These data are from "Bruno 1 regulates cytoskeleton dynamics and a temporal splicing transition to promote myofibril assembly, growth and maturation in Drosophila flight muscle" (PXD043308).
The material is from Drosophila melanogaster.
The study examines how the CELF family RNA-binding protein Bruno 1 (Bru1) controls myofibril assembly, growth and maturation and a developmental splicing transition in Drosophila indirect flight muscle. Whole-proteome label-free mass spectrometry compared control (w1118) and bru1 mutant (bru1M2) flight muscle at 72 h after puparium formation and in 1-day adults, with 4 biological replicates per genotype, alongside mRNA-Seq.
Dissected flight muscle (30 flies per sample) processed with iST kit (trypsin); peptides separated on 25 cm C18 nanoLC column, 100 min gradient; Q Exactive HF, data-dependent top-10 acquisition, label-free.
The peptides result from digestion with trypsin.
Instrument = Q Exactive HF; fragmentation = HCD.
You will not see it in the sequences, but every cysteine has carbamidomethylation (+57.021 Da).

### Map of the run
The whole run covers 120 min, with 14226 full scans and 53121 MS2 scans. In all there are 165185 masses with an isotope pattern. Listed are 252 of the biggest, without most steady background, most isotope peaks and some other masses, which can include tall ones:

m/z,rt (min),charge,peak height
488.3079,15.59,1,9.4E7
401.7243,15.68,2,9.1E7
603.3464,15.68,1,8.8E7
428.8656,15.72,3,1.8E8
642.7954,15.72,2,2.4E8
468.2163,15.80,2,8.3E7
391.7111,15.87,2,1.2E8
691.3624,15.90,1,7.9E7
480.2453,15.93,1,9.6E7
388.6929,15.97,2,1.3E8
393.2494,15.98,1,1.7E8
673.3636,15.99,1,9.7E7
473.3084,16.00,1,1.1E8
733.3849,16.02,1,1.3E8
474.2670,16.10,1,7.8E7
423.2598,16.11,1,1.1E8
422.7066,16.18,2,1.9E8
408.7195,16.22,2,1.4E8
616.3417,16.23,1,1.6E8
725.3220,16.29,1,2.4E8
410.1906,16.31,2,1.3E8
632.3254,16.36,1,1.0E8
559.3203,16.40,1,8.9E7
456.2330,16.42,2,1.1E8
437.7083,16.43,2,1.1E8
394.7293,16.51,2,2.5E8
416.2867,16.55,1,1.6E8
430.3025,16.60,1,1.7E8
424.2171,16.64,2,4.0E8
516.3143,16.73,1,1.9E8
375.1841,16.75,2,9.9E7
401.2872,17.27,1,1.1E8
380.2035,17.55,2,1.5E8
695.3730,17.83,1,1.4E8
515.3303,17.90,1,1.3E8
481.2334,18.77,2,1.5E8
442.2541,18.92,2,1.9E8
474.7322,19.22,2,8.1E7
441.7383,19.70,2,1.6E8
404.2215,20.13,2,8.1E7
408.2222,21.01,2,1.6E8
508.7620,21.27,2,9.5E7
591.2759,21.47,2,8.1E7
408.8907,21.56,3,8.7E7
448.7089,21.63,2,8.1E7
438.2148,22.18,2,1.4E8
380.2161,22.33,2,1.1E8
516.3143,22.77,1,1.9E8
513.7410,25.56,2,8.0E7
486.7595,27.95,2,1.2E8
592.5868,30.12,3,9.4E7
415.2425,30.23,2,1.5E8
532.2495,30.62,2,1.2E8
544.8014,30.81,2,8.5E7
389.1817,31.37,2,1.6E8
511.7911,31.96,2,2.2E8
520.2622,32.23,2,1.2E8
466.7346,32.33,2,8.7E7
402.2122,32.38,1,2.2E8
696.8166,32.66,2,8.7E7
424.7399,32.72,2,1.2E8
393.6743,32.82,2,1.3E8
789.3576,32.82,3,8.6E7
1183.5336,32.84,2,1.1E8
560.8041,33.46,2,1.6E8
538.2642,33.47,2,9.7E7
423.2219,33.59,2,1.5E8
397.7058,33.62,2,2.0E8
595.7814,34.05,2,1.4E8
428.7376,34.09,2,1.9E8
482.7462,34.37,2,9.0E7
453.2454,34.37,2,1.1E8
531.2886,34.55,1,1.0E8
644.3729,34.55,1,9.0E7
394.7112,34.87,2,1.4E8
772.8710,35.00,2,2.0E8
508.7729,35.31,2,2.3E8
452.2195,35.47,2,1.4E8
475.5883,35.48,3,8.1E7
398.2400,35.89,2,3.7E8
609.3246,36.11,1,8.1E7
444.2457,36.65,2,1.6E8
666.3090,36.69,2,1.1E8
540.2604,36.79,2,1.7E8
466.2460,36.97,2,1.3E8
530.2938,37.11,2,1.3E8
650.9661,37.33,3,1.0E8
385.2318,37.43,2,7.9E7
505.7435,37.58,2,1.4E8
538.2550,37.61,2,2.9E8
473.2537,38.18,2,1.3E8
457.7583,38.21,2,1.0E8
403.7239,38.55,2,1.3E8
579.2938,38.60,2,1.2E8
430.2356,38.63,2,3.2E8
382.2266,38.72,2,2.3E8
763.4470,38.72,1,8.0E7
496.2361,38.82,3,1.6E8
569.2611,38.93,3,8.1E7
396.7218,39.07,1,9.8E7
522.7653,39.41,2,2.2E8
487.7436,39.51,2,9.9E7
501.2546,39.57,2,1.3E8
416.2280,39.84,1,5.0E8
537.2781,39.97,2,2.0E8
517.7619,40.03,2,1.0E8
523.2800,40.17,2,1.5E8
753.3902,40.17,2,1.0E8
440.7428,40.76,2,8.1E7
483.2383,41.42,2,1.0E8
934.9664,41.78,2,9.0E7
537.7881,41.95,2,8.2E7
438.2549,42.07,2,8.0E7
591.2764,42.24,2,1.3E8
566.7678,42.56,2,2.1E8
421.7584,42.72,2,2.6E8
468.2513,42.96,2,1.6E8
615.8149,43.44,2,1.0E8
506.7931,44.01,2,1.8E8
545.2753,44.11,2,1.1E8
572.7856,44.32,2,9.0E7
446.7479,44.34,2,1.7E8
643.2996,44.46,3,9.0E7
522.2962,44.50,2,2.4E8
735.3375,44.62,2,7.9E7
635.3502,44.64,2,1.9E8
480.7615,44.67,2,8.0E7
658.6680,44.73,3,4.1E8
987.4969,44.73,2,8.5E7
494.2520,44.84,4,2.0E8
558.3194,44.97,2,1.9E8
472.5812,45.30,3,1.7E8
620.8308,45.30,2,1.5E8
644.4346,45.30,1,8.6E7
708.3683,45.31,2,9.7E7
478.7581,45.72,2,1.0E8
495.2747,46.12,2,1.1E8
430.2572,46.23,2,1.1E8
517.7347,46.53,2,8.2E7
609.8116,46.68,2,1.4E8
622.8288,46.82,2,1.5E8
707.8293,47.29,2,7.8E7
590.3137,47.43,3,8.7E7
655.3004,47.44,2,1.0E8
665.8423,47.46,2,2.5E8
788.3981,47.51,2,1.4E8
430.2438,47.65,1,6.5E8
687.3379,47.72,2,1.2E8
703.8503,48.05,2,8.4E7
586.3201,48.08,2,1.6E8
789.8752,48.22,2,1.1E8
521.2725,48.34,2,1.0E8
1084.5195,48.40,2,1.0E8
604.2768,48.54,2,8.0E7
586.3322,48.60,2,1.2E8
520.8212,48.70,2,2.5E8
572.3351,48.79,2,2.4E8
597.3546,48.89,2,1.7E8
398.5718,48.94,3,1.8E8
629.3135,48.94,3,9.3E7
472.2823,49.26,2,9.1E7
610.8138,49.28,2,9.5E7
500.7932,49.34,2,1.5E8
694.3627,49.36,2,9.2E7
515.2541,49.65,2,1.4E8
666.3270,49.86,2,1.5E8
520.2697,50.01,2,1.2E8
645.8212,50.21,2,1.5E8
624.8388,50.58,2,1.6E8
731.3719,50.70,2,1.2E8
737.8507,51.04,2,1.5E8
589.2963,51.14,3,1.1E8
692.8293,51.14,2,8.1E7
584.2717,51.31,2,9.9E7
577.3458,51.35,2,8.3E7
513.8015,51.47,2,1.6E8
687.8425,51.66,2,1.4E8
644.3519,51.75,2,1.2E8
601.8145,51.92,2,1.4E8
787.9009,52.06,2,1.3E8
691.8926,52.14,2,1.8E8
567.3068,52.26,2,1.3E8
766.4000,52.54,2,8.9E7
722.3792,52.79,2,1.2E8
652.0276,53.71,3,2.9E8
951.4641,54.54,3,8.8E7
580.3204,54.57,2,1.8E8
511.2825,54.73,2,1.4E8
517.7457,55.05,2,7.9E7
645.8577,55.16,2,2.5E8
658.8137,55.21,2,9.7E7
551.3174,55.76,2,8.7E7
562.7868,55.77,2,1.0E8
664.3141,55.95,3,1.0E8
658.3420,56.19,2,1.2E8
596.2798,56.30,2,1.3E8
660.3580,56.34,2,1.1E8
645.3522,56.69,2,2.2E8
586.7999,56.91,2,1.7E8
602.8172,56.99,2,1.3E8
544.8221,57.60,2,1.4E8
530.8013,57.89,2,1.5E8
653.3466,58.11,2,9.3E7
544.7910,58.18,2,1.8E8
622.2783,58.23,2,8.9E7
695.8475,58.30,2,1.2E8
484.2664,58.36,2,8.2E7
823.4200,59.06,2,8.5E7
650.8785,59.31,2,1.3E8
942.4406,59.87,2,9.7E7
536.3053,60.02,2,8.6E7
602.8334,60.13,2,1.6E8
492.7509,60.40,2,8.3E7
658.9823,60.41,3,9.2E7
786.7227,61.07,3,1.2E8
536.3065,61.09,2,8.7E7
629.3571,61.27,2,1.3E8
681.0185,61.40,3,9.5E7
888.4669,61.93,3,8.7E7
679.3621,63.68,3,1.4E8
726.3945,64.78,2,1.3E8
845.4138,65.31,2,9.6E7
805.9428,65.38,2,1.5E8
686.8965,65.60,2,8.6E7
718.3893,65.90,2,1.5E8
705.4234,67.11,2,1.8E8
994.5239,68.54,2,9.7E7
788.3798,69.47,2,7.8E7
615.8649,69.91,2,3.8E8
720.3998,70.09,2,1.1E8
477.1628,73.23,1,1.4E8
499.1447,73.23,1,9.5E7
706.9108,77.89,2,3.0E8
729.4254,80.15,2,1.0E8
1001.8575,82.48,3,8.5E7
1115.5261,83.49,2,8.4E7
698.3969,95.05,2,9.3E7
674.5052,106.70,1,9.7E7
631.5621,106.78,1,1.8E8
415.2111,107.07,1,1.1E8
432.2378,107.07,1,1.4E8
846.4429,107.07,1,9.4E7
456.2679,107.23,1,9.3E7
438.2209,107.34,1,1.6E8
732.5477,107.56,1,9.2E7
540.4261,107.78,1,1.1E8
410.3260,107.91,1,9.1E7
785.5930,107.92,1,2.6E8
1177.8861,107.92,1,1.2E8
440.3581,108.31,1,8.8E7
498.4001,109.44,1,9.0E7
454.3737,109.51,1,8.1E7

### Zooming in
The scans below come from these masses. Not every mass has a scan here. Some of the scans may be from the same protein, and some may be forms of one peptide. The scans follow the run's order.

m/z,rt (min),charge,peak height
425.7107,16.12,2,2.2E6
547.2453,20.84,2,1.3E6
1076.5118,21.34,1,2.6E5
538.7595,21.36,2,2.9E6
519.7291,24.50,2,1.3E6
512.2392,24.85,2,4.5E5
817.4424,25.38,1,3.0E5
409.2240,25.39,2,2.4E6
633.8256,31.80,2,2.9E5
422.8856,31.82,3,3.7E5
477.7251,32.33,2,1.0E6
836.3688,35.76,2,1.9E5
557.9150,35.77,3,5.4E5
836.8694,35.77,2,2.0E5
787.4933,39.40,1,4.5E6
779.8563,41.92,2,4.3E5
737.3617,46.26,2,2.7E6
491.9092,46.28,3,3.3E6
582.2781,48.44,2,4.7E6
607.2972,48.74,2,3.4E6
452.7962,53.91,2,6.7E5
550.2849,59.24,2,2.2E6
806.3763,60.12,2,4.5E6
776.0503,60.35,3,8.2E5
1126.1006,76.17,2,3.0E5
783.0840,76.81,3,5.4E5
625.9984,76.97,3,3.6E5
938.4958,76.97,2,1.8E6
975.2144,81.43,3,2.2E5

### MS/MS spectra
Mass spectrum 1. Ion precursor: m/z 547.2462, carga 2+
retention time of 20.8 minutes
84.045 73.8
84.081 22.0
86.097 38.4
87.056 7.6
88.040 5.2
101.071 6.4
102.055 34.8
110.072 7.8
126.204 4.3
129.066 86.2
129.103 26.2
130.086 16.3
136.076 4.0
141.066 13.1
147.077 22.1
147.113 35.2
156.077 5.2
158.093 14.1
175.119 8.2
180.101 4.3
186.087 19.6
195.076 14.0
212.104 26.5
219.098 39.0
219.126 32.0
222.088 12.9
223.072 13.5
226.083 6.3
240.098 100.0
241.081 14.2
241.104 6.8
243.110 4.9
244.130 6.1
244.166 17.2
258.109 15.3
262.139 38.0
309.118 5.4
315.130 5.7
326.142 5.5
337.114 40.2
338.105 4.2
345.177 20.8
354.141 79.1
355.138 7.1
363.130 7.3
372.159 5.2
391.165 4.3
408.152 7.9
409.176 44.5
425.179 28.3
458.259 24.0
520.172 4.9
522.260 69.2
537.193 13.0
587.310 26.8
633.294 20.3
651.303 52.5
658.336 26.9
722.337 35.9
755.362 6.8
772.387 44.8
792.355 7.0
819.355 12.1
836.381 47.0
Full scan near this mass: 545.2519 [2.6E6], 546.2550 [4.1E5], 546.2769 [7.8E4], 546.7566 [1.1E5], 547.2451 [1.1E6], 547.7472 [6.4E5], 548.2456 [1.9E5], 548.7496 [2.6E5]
Labelled peaks:
y1+: 147.113
y2+: 262.139
y3+: 409.176
y4+: 522.260
y5+: 651.303
y6+: 722.337
y7+: 836.381
b2+: 258.109
y1-H2O+: 129.103
y1-NH3+: 130.086
y2-H2O+: 244.130
y3-CH4SO+: 345.177
y3-H2O+: 391.165
y4-CH4SO+: 458.259
y5-H2O+: 633.294
y6-CH4SO+: 658.336
y7-CH4SO+: 772.387
y7-NH3+: 819.355
b2-H2O+: 240.098
b2-NH3+: 241.081
b3-H2O+: 354.141
b4-H2O+: 425.179
a1+: 102.055
int NA-CO: 158.093
int NA: 186.087
int QN: 243.110
int NAE: 315.130
Imm-E-H2O: 84.045
Imm-K-NH3: 84.081
Imm-L/I: 86.097
Imm-N: 87.056
Imm-D: 88.040
Imm-Q: 101.071
Possible identities:
1. EQNAELM[Oxidation]DK: 99%
Source protein: GrpE protein homolog, mitochondrial (Roe1, P48604)

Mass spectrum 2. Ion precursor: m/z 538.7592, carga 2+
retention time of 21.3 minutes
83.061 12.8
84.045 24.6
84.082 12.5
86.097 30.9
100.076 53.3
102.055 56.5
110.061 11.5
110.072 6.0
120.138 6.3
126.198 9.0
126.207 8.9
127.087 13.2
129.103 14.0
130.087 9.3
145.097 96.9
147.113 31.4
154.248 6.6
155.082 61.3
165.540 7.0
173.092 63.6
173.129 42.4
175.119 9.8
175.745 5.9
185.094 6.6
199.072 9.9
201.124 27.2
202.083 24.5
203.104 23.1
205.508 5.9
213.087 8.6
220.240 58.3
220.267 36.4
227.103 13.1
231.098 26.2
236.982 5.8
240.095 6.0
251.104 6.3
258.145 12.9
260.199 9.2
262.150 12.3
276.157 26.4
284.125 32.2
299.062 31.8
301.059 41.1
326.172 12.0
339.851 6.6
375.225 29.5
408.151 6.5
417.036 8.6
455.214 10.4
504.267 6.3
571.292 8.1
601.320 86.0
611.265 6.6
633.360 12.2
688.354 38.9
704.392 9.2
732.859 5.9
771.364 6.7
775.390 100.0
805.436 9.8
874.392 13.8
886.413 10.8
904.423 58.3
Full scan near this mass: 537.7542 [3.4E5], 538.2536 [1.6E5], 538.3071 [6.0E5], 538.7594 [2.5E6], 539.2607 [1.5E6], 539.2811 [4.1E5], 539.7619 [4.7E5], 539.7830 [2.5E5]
Labelled peaks:
y1+: 147.113
y2+: 276.157
y3+: 375.225
y4+: 504.267
y5+: 601.320
y6+: 688.354
y7+: 775.390
y8+: 904.423
b2+: 173.092
y1-H2O+: 129.103
y1-NH3+: 130.087
y2-H2O+: 258.145
y8-H2O+: 886.413
b2-H2O+: 155.082
b3-H2O+: 284.125
a2+: 145.097
int SP: 185.094
int TE-CO: 203.104
int TE-H2O: 213.087
int PE: 227.103
int TE: 231.098
int PEV: 326.172
int PEVE: 455.214
Imm-E-H2O: 84.045
Imm-K-NH3: 84.082
Imm-E: 102.055
Possible identities:
1. ATESSPEVEK: 99%
Source protein: GrpE protein homolog, mitochondrial (Roe1, P48604)

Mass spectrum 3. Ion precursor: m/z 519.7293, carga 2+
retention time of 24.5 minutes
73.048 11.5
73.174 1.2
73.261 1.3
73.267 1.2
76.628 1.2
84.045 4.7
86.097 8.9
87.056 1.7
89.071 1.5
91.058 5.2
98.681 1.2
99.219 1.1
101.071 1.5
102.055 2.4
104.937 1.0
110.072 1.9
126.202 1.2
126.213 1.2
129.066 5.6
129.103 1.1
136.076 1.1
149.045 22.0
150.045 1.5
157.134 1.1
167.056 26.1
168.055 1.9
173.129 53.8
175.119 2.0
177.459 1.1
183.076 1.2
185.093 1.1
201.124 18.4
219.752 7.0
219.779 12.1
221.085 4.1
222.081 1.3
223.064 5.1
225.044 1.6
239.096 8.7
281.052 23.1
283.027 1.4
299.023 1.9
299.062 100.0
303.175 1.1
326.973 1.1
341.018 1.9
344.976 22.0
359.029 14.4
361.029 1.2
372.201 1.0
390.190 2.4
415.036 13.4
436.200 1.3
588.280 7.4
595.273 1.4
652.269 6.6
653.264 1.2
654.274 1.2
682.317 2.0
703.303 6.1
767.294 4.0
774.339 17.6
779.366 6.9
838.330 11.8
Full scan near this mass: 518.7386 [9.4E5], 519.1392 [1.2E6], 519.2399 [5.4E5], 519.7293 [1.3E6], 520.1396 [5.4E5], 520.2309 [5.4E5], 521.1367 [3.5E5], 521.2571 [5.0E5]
Labelled peaks:
y1+: 175.119
y3+: 436.200
y5+: 652.269
y6+: 767.294
y7+: 838.330
b2+: 201.124
y3-CH4SO+: 372.201
y6-CH4SO+: 703.303
y7-CH4SO+: 774.339
a2+: 173.129
Imm-E-H2O: 84.045
Imm-L/I: 86.097
Imm-N: 87.056
Imm-E: 102.055
Possible identities:
1. SLADSENM[Oxidation]R: 99%
Source protein: GrpE protein homolog, mitochondrial (Roe1, P48604)

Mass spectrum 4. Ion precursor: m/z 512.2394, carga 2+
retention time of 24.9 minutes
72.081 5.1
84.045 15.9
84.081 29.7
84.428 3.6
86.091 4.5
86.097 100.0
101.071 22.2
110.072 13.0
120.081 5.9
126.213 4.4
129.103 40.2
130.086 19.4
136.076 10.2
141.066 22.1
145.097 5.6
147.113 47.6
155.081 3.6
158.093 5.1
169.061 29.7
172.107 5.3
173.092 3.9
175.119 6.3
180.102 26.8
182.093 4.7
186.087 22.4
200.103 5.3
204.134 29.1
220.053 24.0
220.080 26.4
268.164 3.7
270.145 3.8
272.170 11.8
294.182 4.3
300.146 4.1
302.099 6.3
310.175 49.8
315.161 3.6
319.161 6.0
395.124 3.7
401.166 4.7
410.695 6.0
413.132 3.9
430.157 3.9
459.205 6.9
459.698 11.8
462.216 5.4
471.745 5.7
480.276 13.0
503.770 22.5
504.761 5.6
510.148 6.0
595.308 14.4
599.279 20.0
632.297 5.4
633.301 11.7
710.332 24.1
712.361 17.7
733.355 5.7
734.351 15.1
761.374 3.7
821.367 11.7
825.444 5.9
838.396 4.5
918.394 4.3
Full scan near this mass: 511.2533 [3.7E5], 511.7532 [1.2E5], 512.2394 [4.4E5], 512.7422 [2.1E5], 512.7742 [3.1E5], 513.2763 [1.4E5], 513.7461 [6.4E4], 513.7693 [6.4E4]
Labelled peaks:
y1+: 147.113
y2+: 310.175
y4+: 480.276
y5+: 595.308
y6+: 710.332
y7+: 838.396
b2+: 186.087
y1-H2O+: 129.103
y1-NH3+: 130.086
y7-NH3+: 821.367
y7-H2O++: 410.695
b2-NH3+: 169.061
a2+: 158.093
int DDA: 302.099
int DDAV: 401.166
int QDDA: 430.157
Imm-V: 72.081
Imm-Q-NH3: 84.045
Imm-K-NH3: 84.081
Imm-Q: 101.071
Imm-Y: 136.076
Possible identities:
1. ANQDDAVYK: 99%
Source protein: LD23561p (Dmel\CG5854, Q9VCF8)

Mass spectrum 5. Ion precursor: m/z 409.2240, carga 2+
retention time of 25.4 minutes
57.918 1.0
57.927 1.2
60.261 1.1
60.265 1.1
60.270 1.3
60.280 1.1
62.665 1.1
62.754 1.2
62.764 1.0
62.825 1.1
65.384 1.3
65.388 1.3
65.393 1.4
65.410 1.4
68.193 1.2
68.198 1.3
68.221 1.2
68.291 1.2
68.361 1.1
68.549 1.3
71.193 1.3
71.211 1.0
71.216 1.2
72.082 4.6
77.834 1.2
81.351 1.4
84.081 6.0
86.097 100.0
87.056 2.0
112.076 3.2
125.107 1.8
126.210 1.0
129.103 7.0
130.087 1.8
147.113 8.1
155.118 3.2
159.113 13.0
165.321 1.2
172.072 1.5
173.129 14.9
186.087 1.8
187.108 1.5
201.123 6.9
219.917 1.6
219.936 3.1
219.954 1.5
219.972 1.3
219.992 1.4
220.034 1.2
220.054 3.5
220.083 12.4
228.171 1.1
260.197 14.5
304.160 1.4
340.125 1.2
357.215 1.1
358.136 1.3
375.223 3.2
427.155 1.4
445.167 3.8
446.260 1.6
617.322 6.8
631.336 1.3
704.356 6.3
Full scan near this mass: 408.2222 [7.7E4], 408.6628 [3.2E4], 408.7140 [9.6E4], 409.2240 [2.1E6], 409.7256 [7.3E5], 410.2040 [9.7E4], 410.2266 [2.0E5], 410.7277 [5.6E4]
Labelled peaks:
y1+: 147.113
y2+: 260.197
y3+: 375.223
y4+: 446.260
y6+: 617.322
y7+: 704.356
b2+: 201.123
y1-H2O+: 129.103
y1-NH3+: 130.087
y3-H2O+: 357.215
a2+: 173.129
int GN: 172.072
int NA: 186.087
int GNAD: 358.136
Imm-K-NH3: 84.081
Imm-L/I: 86.097
Imm-N: 87.056
Possible identities:
1. LSGNADLK: 99%
Source protein: GrpE protein homolog, mitochondrial (Roe1, P48604)

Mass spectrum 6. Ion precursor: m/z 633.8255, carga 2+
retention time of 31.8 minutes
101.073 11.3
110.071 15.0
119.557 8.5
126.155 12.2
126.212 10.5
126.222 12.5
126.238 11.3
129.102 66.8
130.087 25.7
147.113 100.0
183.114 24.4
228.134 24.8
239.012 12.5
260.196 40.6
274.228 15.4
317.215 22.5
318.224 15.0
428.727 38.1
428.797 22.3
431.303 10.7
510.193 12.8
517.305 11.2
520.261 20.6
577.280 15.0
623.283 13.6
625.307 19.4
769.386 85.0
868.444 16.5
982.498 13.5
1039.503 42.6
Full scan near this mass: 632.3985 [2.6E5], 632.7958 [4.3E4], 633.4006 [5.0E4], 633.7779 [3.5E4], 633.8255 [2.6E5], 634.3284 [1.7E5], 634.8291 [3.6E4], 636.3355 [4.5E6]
Labelled peaks:
y1+: 147.113
y2+: 260.196
y4+: 517.305
y6+: 769.386
y7+: 868.444
y8+: 982.498
y9+: 1039.503
y9++: 520.261
y10++: 577.280
b2+: 228.134
y1-H2O+: 129.102
y1-NH3+: 130.087
precursor-NH3++: 625.307
int HDEQ: 510.193
Imm-H: 110.071
Possible identities:
1. LNGNVHDEQLK: 99%
Source protein: E3 ubiquitin-protein ligase CHIP (STUB1, Q9XYW6)

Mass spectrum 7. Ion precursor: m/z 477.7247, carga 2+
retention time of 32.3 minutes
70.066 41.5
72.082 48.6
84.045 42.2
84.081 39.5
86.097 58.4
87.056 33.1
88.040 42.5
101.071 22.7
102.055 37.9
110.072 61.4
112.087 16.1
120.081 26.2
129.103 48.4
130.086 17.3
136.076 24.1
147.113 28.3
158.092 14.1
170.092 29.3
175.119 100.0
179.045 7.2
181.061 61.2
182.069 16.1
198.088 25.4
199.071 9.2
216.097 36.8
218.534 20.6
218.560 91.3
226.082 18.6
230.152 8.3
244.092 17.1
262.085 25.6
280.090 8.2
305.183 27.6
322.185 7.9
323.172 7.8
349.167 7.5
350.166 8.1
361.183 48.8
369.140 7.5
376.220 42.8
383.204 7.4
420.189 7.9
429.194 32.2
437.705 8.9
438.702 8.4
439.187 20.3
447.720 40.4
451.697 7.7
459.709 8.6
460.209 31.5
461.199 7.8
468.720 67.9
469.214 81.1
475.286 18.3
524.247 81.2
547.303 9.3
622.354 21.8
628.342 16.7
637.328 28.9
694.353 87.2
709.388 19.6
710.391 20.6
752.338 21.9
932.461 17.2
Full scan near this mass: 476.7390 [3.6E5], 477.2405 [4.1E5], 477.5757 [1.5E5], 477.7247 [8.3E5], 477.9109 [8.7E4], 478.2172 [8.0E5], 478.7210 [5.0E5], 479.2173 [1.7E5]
Labelled peaks: nothing assigned
Possible identities: unknown

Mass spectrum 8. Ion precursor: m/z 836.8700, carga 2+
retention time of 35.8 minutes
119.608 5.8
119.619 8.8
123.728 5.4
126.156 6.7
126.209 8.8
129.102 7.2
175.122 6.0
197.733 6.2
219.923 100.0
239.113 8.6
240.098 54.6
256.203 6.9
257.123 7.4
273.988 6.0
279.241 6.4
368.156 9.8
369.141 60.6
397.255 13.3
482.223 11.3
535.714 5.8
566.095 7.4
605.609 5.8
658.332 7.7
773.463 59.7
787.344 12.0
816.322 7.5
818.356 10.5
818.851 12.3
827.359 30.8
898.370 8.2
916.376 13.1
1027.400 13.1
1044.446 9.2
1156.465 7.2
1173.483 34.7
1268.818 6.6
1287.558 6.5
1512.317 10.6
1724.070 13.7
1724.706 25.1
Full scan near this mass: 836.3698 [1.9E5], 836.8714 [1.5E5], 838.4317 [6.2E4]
Labelled peaks:
y3+: 397.255
y6+: 787.344
y7+: 916.376
y8+: 1044.446
y9+: 1173.483
b2+: 257.123
y1-H2O+: 129.102
y7-H2O+: 898.370
y9-NH3+: 1156.465
b2-H2O+: 239.113
b2-NH3+: 240.098
b3-H2O+: 368.156
b3-NH3+: 369.141
b4-NH3+: 482.223
b8-H2O+: 1027.400
precursor-H2O++: 827.359
Possible identities:
1. QQEIEQECDDHIK with an M+1 precursor: 99%
Source protein: E3 ubiquitin-protein ligase CHIP (STUB1, Q9XYW6)

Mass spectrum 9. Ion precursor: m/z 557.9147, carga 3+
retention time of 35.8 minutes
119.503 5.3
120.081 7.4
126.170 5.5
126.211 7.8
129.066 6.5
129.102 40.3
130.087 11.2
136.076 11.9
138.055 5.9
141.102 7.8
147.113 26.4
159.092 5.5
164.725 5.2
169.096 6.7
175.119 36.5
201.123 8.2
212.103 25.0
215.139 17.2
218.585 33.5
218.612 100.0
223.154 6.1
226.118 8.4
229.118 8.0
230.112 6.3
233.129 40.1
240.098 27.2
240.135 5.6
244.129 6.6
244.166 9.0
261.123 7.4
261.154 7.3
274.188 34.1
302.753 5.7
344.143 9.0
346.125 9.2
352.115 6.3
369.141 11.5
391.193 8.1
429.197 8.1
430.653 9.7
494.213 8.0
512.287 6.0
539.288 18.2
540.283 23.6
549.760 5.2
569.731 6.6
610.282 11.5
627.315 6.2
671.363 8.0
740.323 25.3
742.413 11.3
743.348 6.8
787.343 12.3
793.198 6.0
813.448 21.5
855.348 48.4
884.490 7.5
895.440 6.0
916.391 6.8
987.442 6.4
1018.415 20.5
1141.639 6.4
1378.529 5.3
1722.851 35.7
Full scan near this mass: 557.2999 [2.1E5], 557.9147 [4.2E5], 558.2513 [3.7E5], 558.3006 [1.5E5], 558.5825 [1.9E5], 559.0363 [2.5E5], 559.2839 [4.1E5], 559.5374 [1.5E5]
Labelled peaks:
y1+: 147.113
y4+: 512.287
y5+: 627.315
y6+: 787.343
y7+: 916.391
y1-H2O+: 129.102
y1-NH3+: 130.087
b2-NH3+: 240.098
b3-NH3+: 369.141
b5-H2O+: 610.282
Possible identities:
1. QQEIEQECDDHIK: 90%
Source protein: E3 ubiquitin-protein ligase CHIP (STUB1, Q9XYW6)

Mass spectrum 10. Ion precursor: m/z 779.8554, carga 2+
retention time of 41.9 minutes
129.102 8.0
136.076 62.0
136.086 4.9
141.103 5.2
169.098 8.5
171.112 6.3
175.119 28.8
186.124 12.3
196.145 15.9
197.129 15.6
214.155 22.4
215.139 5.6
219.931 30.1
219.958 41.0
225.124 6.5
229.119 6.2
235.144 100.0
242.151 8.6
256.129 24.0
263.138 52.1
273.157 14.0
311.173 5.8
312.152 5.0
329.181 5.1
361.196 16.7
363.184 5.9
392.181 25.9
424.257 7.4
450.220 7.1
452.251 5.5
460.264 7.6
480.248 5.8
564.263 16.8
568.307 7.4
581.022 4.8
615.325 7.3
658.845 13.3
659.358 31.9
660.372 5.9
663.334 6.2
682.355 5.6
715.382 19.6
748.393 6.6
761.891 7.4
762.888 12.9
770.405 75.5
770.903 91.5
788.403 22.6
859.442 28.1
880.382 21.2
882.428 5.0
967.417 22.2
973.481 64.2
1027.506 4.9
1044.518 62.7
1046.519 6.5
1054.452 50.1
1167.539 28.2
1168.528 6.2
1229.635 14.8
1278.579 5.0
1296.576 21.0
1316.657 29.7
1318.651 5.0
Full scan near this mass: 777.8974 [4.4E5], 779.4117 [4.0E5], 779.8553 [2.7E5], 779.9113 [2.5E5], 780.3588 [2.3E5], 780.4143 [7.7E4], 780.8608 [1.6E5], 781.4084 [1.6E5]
Labelled peaks:
y3+: 363.184
y4+: 450.220
y5+: 564.263
y6+: 663.334
y8+: 880.382
y9+: 967.417
y10+: 1054.452
y11+: 1167.539
y12+: 1296.576
b2+: 263.138
b3+: 392.181
y1-H2O+: 129.102
y12-H2O+: 1278.579
a2+: 235.144
Imm-Y: 136.076
Possible identities:
1. YVELSSGCVNSSEK: 99%
Source protein: LD23561p (Dmel\CG5854, Q9VCF8)

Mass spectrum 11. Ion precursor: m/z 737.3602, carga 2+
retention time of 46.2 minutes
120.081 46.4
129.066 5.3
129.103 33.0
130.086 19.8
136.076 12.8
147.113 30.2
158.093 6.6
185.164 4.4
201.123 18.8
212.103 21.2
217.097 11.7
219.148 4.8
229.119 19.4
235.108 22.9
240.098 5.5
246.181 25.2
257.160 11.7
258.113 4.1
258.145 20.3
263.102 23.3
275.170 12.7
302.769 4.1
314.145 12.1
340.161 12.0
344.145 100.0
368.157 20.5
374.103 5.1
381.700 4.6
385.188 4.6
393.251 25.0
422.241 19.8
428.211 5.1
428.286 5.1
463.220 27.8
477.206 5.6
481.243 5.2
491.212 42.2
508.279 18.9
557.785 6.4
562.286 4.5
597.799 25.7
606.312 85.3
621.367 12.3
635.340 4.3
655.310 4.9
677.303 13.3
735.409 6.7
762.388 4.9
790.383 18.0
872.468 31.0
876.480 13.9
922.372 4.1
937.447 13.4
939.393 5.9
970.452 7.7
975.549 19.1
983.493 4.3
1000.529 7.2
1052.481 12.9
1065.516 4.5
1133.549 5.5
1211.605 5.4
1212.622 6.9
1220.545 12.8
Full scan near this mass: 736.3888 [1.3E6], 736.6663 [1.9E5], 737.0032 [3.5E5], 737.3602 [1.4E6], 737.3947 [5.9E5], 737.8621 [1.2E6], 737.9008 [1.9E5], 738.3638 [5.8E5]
Labelled peaks:
y1+: 147.113
y2+: 275.170
y3+: 422.241
y6+: 735.409
y7+: 872.468
y8+: 1000.529
y9++: 557.785
y10+: 1211.605
y10++: 606.312
b2+: 263.102
b8+: 939.393
b9+: 1052.481
y1-H2O+: 129.103
y1-NH3+: 130.086
y2-H2O+: 257.160
y2-NH3+: 258.145
y8-NH3+: 983.493
y10-NH3++: 597.799
b8-NH3+: 922.372
b11-H2O++: 655.310
a2+: 235.108
int PNQ: 340.161
int PNQHEA: 677.303
Imm-F: 120.081
Possible identities:
1. FDPNQHEALFQK: 99%
Source protein: GrpE protein homolog, mitochondrial (Roe1, P48604)

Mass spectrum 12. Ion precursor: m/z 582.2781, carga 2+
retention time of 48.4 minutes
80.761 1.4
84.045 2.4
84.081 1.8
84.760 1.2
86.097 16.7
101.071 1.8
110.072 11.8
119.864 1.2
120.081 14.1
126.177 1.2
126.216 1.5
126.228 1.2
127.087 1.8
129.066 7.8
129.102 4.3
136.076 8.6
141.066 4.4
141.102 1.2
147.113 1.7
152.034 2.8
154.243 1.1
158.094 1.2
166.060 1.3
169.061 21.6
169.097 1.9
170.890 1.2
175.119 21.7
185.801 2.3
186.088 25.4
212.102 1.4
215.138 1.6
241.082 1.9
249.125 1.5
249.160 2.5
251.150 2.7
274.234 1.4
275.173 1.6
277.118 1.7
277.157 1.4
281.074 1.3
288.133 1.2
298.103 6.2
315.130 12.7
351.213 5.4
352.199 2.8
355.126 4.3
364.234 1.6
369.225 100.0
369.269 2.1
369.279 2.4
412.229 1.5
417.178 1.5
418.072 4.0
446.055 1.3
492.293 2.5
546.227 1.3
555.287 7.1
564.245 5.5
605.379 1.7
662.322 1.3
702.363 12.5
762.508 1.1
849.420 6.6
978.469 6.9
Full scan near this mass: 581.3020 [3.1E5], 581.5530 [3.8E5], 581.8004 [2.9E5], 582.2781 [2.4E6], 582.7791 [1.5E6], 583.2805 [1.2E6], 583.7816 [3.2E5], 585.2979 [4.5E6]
Labelled peaks:
y1+: 175.119
y3+: 369.225
y5+: 555.287
y6+: 702.363
y7+: 849.420
y8+: 978.469
b2+: 186.088
b3+: 315.130
y3-H2O+: 351.213
y3-NH3+: 352.199
b2-NH3+: 169.061
b3-NH3+: 298.103
a2+: 158.094
int EF-CO: 249.125
int EF: 277.118
Imm-E-H2O: 84.045
Imm-Q: 101.071
Imm-F: 120.081
Possible identities:
1. GQEFFADPPR: 99%
Source protein: GH23780p (ND-15, Q7K1C0)
Looks chimeric with: IHIQLAGPGVEVHESDEVHQK/4 at m/z 581.30, with y1+ 147.113, b2+ 251.150, y2+ 275.173, b3+ 364.234, y3+ 412.229, b4+ 492.293, b5+ 605.379

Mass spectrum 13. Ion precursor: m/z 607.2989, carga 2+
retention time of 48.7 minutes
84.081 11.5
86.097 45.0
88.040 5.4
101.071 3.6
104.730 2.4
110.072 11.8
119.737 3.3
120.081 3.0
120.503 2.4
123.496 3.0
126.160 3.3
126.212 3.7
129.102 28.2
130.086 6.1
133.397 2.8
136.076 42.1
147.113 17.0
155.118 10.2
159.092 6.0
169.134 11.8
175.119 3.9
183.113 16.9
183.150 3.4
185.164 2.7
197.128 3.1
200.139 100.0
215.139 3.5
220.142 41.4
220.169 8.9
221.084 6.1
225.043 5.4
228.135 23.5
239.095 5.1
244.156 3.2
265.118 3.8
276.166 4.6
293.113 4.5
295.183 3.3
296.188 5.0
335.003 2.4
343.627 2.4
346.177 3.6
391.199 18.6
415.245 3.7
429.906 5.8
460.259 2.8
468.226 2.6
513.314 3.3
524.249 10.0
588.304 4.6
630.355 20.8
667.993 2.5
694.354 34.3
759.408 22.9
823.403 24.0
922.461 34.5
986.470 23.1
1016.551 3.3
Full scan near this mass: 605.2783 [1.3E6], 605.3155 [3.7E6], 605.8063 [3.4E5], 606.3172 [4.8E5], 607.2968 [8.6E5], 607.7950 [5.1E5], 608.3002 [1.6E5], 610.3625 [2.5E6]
Labelled peaks:
y1+: 175.119
y2+: 276.166
y4+: 524.249
y6+: 694.354
y7+: 823.403
y8+: 986.470
b2+: 228.135
b3+: 391.199
y6-CH4SO+: 630.355
y8-CH4SO+: 922.461
a2+: 200.139
int LT-H2O: 197.128
int LT: 215.139
int YE-CO: 265.118
int YE: 293.113
Imm-L/I: 86.097
Imm-Y: 136.076
Possible identities:
1. NLYEGLTM[Oxidation]TR: 99%
Source protein: GrpE protein homolog, mitochondrial (Roe1, P48604)

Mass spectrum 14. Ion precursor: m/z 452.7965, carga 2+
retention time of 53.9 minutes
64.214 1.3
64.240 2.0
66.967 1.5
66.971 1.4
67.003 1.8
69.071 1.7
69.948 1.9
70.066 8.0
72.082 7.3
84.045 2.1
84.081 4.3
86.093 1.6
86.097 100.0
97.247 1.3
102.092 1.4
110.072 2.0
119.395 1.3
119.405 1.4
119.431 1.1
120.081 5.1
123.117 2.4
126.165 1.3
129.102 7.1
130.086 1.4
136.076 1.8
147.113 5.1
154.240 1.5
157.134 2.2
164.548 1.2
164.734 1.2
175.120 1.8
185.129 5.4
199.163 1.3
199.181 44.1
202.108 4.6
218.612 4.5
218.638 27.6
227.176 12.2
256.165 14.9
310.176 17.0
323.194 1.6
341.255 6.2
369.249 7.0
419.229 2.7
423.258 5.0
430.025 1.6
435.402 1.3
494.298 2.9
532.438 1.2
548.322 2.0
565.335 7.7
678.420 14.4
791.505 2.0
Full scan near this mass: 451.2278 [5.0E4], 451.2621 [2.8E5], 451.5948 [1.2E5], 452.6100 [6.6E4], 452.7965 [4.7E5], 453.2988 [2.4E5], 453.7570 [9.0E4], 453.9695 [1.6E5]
Labelled peaks:
y1+: 147.113
y2+: 310.176
y3+: 423.258
y4+: 494.298
y5+: 565.335
y6+: 678.420
y7+: 791.505
b2+: 227.176
y1-H2O+: 129.102
y1-NH3+: 130.086
a2+: 199.181
int IA-CO: 157.134
int IA: 185.129
int IAA: 256.165
int IIAA: 369.249
int AAIY: 419.229
Imm-K-NH3: 84.081
Imm-L/I: 86.097
Imm-Y: 136.076
Possible identities:
1. IIIAAIYK: 99%
Source protein: LD23561p (Dmel\CG5854, Q9VCF8)

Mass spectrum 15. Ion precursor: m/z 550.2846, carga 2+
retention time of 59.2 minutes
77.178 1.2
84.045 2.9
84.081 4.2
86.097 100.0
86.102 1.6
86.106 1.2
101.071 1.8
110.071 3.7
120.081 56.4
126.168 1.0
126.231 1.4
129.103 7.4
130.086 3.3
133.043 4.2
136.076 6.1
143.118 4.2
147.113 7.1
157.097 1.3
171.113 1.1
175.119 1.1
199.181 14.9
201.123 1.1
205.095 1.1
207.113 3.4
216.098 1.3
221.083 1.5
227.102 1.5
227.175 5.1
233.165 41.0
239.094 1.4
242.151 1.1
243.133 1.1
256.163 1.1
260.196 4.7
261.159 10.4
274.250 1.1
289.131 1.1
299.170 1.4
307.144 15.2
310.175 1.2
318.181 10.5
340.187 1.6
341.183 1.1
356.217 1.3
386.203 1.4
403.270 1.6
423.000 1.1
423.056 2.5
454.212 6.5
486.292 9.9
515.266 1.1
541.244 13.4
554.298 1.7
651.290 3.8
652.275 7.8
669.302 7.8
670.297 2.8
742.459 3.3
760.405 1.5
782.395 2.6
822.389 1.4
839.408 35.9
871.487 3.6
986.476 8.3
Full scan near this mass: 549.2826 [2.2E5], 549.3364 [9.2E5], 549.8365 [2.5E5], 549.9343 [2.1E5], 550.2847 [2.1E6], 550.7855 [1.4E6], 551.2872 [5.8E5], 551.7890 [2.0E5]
Labelled peaks:
y1+: 147.113
y2+: 307.144
y3+: 454.212
y4+: 541.244
y5+: 669.302
y7+: 839.408
y8+: 986.476
b2+: 261.159
b3+: 318.181
y1-H2O+: 129.103
y1-NH3+: 130.086
y2-H2O+: 289.131
y5-H2O+: 651.290
y5-NH3+: 652.275
y7-NH3+: 822.389
a2+: 233.165
int GI-CO: 143.118
int GI: 171.113
int FG: 205.095
int QS: 216.098
int IQ: 242.151
int GIQ: 299.170
int GIQS: 386.203
Imm-Q-NH3: 84.045
Imm-K-NH3: 84.081
Imm-L/I: 86.097
Imm-Q: 101.071
Imm-F: 120.081
Imm-C(cam): 133.043
Possible identities:
1. IFGIQSFCK: 99%
Source protein: GrpE protein homolog, mitochondrial (Roe1, P48604)

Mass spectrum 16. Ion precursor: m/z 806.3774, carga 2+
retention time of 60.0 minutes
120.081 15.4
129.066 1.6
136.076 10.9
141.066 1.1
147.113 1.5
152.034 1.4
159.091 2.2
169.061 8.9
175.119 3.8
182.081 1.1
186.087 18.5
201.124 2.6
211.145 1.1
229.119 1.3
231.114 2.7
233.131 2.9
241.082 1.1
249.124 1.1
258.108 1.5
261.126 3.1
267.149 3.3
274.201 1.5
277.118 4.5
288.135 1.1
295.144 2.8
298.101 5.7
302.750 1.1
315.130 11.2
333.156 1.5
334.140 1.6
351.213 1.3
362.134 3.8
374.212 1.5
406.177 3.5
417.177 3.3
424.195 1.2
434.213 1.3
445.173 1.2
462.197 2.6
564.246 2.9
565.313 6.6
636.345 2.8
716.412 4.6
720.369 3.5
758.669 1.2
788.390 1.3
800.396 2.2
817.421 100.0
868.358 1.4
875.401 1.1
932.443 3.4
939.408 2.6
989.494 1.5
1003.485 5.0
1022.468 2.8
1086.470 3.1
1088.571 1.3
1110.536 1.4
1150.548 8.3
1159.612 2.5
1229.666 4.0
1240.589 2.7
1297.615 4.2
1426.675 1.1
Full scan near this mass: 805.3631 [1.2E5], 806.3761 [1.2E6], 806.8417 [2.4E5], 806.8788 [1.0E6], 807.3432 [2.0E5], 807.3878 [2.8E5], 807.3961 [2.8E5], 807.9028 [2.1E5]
Relative to scan 12, the neutral mass is about 448.20 Da heavier. The peaks in common include that scan's b2+ and b3+. Moved by the same mass: that scan's y3+ to 817.421 (y7+ here), y5+ to 1003.485 (y9+ here), y6+ to 1150.548 (y10+ here), y7+ to 1297.615 (y11+ here), y8+ to 1426.675 (y12+ here).
Labelled peaks:
y1+: 182.081
y6+: 720.369
y7+: 817.421
y8+: 932.443
y9+: 1003.485
y10+: 1150.548
y11+: 1297.615
y12+: 1426.675
b2+: 186.087
b3+: 315.130
b4+: 462.197
y7-NH3+: 800.396
b2-NH3+: 169.061
b3-NH3+: 298.101
b4-NH3+: 445.173
int EF-CO: 249.124
int QE: 258.108
int FF-CO: 267.149
int EF: 277.118
int FF: 295.144
int FAD: 334.140
int PPR: 351.213
int PPRVD: 565.313
int PPRVDA: 636.345
Imm-F: 120.081
Imm-Y: 136.076
Possible identities:
1. GQEFFADPPRVDAY: 99%
Source protein: GH23780p (ND-15, Q7K1C0)

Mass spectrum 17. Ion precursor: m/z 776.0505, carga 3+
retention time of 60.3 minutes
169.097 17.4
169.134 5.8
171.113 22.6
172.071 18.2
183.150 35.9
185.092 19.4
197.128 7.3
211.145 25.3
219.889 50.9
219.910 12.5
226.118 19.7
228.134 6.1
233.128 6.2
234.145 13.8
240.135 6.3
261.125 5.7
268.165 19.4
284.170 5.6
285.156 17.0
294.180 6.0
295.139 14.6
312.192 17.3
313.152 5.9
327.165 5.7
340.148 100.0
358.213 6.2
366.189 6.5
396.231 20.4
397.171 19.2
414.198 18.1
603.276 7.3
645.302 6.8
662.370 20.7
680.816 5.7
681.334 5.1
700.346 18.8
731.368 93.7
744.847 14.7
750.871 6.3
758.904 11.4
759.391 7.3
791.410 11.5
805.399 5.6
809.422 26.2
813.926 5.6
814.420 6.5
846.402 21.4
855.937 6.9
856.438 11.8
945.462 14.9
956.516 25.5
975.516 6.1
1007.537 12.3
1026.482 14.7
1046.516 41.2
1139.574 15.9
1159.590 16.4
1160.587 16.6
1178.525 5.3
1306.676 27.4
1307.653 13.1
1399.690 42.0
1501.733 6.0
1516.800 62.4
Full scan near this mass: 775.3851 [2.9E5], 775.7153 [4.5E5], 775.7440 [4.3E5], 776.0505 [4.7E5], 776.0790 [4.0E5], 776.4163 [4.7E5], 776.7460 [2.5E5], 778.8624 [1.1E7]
Labelled peaks:
y2+: 284.170
y8+: 1026.482
y9+: 1139.574
y11+: 1399.690
y11++: 700.346
y12++: 750.871
y14++: 855.937
b2+: 172.071
b3+: 285.156
y14++ 13C: 856.438
Possible identities:
1. NGIDNTPLTPYLDEEQLQHK with an M+1 precursor: 85%
2. something unlisted: 15%
Source protein: LD23561p (Dmel\CG5854, Q9VCF8)

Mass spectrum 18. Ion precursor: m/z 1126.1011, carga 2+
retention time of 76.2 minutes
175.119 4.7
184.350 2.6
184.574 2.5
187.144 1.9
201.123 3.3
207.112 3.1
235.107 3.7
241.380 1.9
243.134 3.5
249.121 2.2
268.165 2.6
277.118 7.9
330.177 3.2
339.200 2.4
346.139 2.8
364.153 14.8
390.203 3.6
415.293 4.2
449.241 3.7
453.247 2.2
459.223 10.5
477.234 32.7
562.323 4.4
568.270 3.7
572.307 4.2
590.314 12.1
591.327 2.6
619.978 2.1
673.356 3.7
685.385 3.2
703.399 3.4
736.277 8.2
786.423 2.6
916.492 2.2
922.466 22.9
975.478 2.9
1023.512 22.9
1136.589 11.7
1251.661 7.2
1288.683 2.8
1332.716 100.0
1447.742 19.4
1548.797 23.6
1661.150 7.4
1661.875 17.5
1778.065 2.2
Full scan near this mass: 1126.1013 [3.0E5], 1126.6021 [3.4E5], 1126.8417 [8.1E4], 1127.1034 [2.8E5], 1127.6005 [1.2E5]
Labelled peaks:
y1+: 175.119
y4+: 568.270
y8+: 922.466
y9+: 1023.512
y10+: 1136.589
y12+: 1332.716
y13+: 1447.742
y14+: 1548.797
y15+: 1661.875
b2+: 201.123
b4+: 477.234
b5+: 590.314
b6+: 703.399
b3-H2O+: 330.177
b4-H2O+: 459.223
b5-H2O+: 572.307
b6-H2O+: 685.385
a4+: 449.241
a5+: 562.323
int SF-CO: 207.112
int SF: 235.107
int EI: 243.134
int FE-CO: 249.121
int FE: 277.118
int SFE-H2O: 346.139
int SFE: 364.153
int FEI: 390.203
Possible identities:
1. ISFEILTDPVITPSGITYER: 99%
Source protein: E3 ubiquitin-protein ligase CHIP (STUB1, Q9XYW6)

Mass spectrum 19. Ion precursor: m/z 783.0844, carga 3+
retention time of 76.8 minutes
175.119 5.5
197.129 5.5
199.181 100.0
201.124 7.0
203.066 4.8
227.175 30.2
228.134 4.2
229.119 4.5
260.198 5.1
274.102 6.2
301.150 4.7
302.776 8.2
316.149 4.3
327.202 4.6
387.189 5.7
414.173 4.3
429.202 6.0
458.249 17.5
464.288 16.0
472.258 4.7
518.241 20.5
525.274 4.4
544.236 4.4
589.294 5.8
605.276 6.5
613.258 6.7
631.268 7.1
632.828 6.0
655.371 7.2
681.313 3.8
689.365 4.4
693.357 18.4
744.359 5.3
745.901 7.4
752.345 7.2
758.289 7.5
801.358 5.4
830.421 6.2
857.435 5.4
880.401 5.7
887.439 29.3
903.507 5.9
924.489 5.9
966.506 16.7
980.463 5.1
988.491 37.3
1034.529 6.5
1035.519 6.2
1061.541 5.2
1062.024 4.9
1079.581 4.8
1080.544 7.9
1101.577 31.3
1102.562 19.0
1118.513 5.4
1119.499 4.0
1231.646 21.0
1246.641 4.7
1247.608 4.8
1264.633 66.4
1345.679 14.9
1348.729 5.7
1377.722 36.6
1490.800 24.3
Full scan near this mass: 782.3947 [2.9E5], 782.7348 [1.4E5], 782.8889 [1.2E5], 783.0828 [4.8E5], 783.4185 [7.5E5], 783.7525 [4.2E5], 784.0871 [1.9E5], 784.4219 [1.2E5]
Labelled peaks:
y2+: 260.198
y4+: 464.288
y7+: 693.357
y8+: 830.421
y9+: 887.439
y10+: 988.491
y11+: 1101.577
y12+: 1264.633
y12++: 632.828
y13+: 1377.722
y13++: 689.365
y14+: 1490.800
y14++: 745.901
y18++: 924.489
b2+: 227.175
b9+: 857.435
y12-H2O+: 1246.641
y12-NH3+: 1247.608
b21-H2O++: 1035.519
a2+: 199.181
int LS: 201.124
int SD: 203.066
int SDA: 274.102
int SNV: 301.150
int LSD: 316.149
int NVL: 327.202
int LSDA: 387.189
Possible identities:
1. LLSDAGSNVLIYLTGHGGDGFLK: 99%
Source protein: Putative GPI-anchor transamidase (PIG-K, Q8T4E1)

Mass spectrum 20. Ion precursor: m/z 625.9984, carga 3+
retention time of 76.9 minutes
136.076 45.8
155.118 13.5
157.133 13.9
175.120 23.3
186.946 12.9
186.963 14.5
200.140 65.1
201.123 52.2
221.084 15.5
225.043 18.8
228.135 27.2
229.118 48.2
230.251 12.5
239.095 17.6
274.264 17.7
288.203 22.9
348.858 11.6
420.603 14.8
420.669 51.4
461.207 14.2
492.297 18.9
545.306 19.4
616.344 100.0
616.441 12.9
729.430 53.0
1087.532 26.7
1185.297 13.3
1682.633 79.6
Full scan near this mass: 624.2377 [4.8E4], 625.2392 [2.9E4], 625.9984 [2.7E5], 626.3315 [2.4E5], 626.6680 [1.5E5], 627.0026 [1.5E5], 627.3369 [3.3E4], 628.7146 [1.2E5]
Labelled peaks:
y1+: 175.120
y2+: 288.203
y4+: 545.306
y5+: 616.344
y6+: 729.430
y9+: 1087.532
b2+: 228.135
a2+: 200.140
int LD-CO: 201.123
int LD: 229.118
Imm-Y: 136.076
Possible identities:
1. NLATYLLDNELAQEIR: 90%
Source protein: LD23561p (Dmel\CG5854, Q9VCF8)

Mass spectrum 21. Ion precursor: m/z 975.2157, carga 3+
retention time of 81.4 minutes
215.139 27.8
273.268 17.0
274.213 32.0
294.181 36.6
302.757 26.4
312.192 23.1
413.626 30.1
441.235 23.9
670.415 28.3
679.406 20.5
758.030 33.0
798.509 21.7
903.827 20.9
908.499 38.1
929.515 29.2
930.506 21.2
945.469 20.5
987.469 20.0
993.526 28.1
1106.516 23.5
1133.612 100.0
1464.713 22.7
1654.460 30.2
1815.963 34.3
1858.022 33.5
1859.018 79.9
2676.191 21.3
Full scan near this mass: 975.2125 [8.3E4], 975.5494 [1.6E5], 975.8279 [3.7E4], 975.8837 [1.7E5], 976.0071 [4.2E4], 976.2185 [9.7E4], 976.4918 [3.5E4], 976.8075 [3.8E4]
Labelled peaks: nothing assigned
Possible identities: unidentified

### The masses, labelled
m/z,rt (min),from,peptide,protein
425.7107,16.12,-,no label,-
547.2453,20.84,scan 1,EQNAELM[Oxidation]DK,Roe1
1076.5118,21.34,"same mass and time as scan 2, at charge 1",ATESSPEVEK,Roe1
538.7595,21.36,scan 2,ATESSPEVEK,Roe1
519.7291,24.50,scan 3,SLADSENM[Oxidation]R,Roe1
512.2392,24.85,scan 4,ANQDDAVYK,LD23561p (Q9VCF8)
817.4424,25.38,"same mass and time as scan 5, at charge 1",LSGNADLK,Roe1
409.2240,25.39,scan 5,LSGNADLK,Roe1
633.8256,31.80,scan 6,LNGNVHDEQLK,STUB1
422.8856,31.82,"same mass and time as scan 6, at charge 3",LNGNVHDEQLK,STUB1
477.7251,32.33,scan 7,no label,-
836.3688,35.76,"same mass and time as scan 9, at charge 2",QQEIEQECDDHIK,STUB1
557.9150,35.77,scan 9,QQEIEQECDDHIK,STUB1
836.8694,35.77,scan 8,QQEIEQECDDHIK with an M+1 precursor,STUB1
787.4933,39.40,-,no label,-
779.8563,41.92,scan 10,YVELSSGCVNSSEK,LD23561p (Q9VCF8)
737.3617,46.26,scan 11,FDPNQHEALFQK,Roe1
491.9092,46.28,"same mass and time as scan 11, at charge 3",FDPNQHEALFQK,Roe1
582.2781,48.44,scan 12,GQEFFADPPR,ND-15
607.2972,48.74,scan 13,NLYEGLTM[Oxidation]TR,Roe1
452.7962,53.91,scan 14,IIIAAIYK,LD23561p (Q9VCF8)
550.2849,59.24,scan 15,IFGIQSFCK,Roe1
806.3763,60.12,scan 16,GQEFFADPPRVDAY,ND-15
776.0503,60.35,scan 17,NGIDNTPLTPYLDEEQLQHK with an M+1 precursor,LD23561p (Q9VCF8)
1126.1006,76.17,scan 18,ISFEILTDPVITPSGITYER,STUB1
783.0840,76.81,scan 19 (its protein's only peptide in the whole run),LLSDAGSNVLIYLTGHGGDGFLK,PIG-K (rests on one peptide)
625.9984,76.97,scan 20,NLATYLLDNELAQEIR,LD23561p (Q9VCF8)
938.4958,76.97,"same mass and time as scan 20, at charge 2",NLATYLLDNELAQEIR,LD23561p (Q9VCF8)
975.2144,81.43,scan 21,no label,-

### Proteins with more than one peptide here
- Scans 1, 2, 3, 5, 11, 13 and 15: 7 peptides of GrpE protein homolog, mitochondrial (Roe1, P48604). These scans cover residues 48-57, 67-75, 79-87, 99-107, 128-145 and 167-178 of its 213 residues.
- Scans 4, 10, 14, 17 and 20: 5 peptides of LD23561p (Dmel\CG5854, Q9VCF8). These scans cover residues 19-34, 98-106, 128-141, 196-203 and 307-326 of its 371 residues.
- Scans 6, 8, 9 and 18: 3 peptides of E3 ubiquitin-protein ligase CHIP (STUB1, Q9XYW6). These scans cover residues 170-180, 183-195 and 221-240 of its 289 residues.
- Scans 12 and 16: 2 peptides of GH23780p (ND-15, Q7K1C0). These scans cover residues 88-101 of its 101 residues.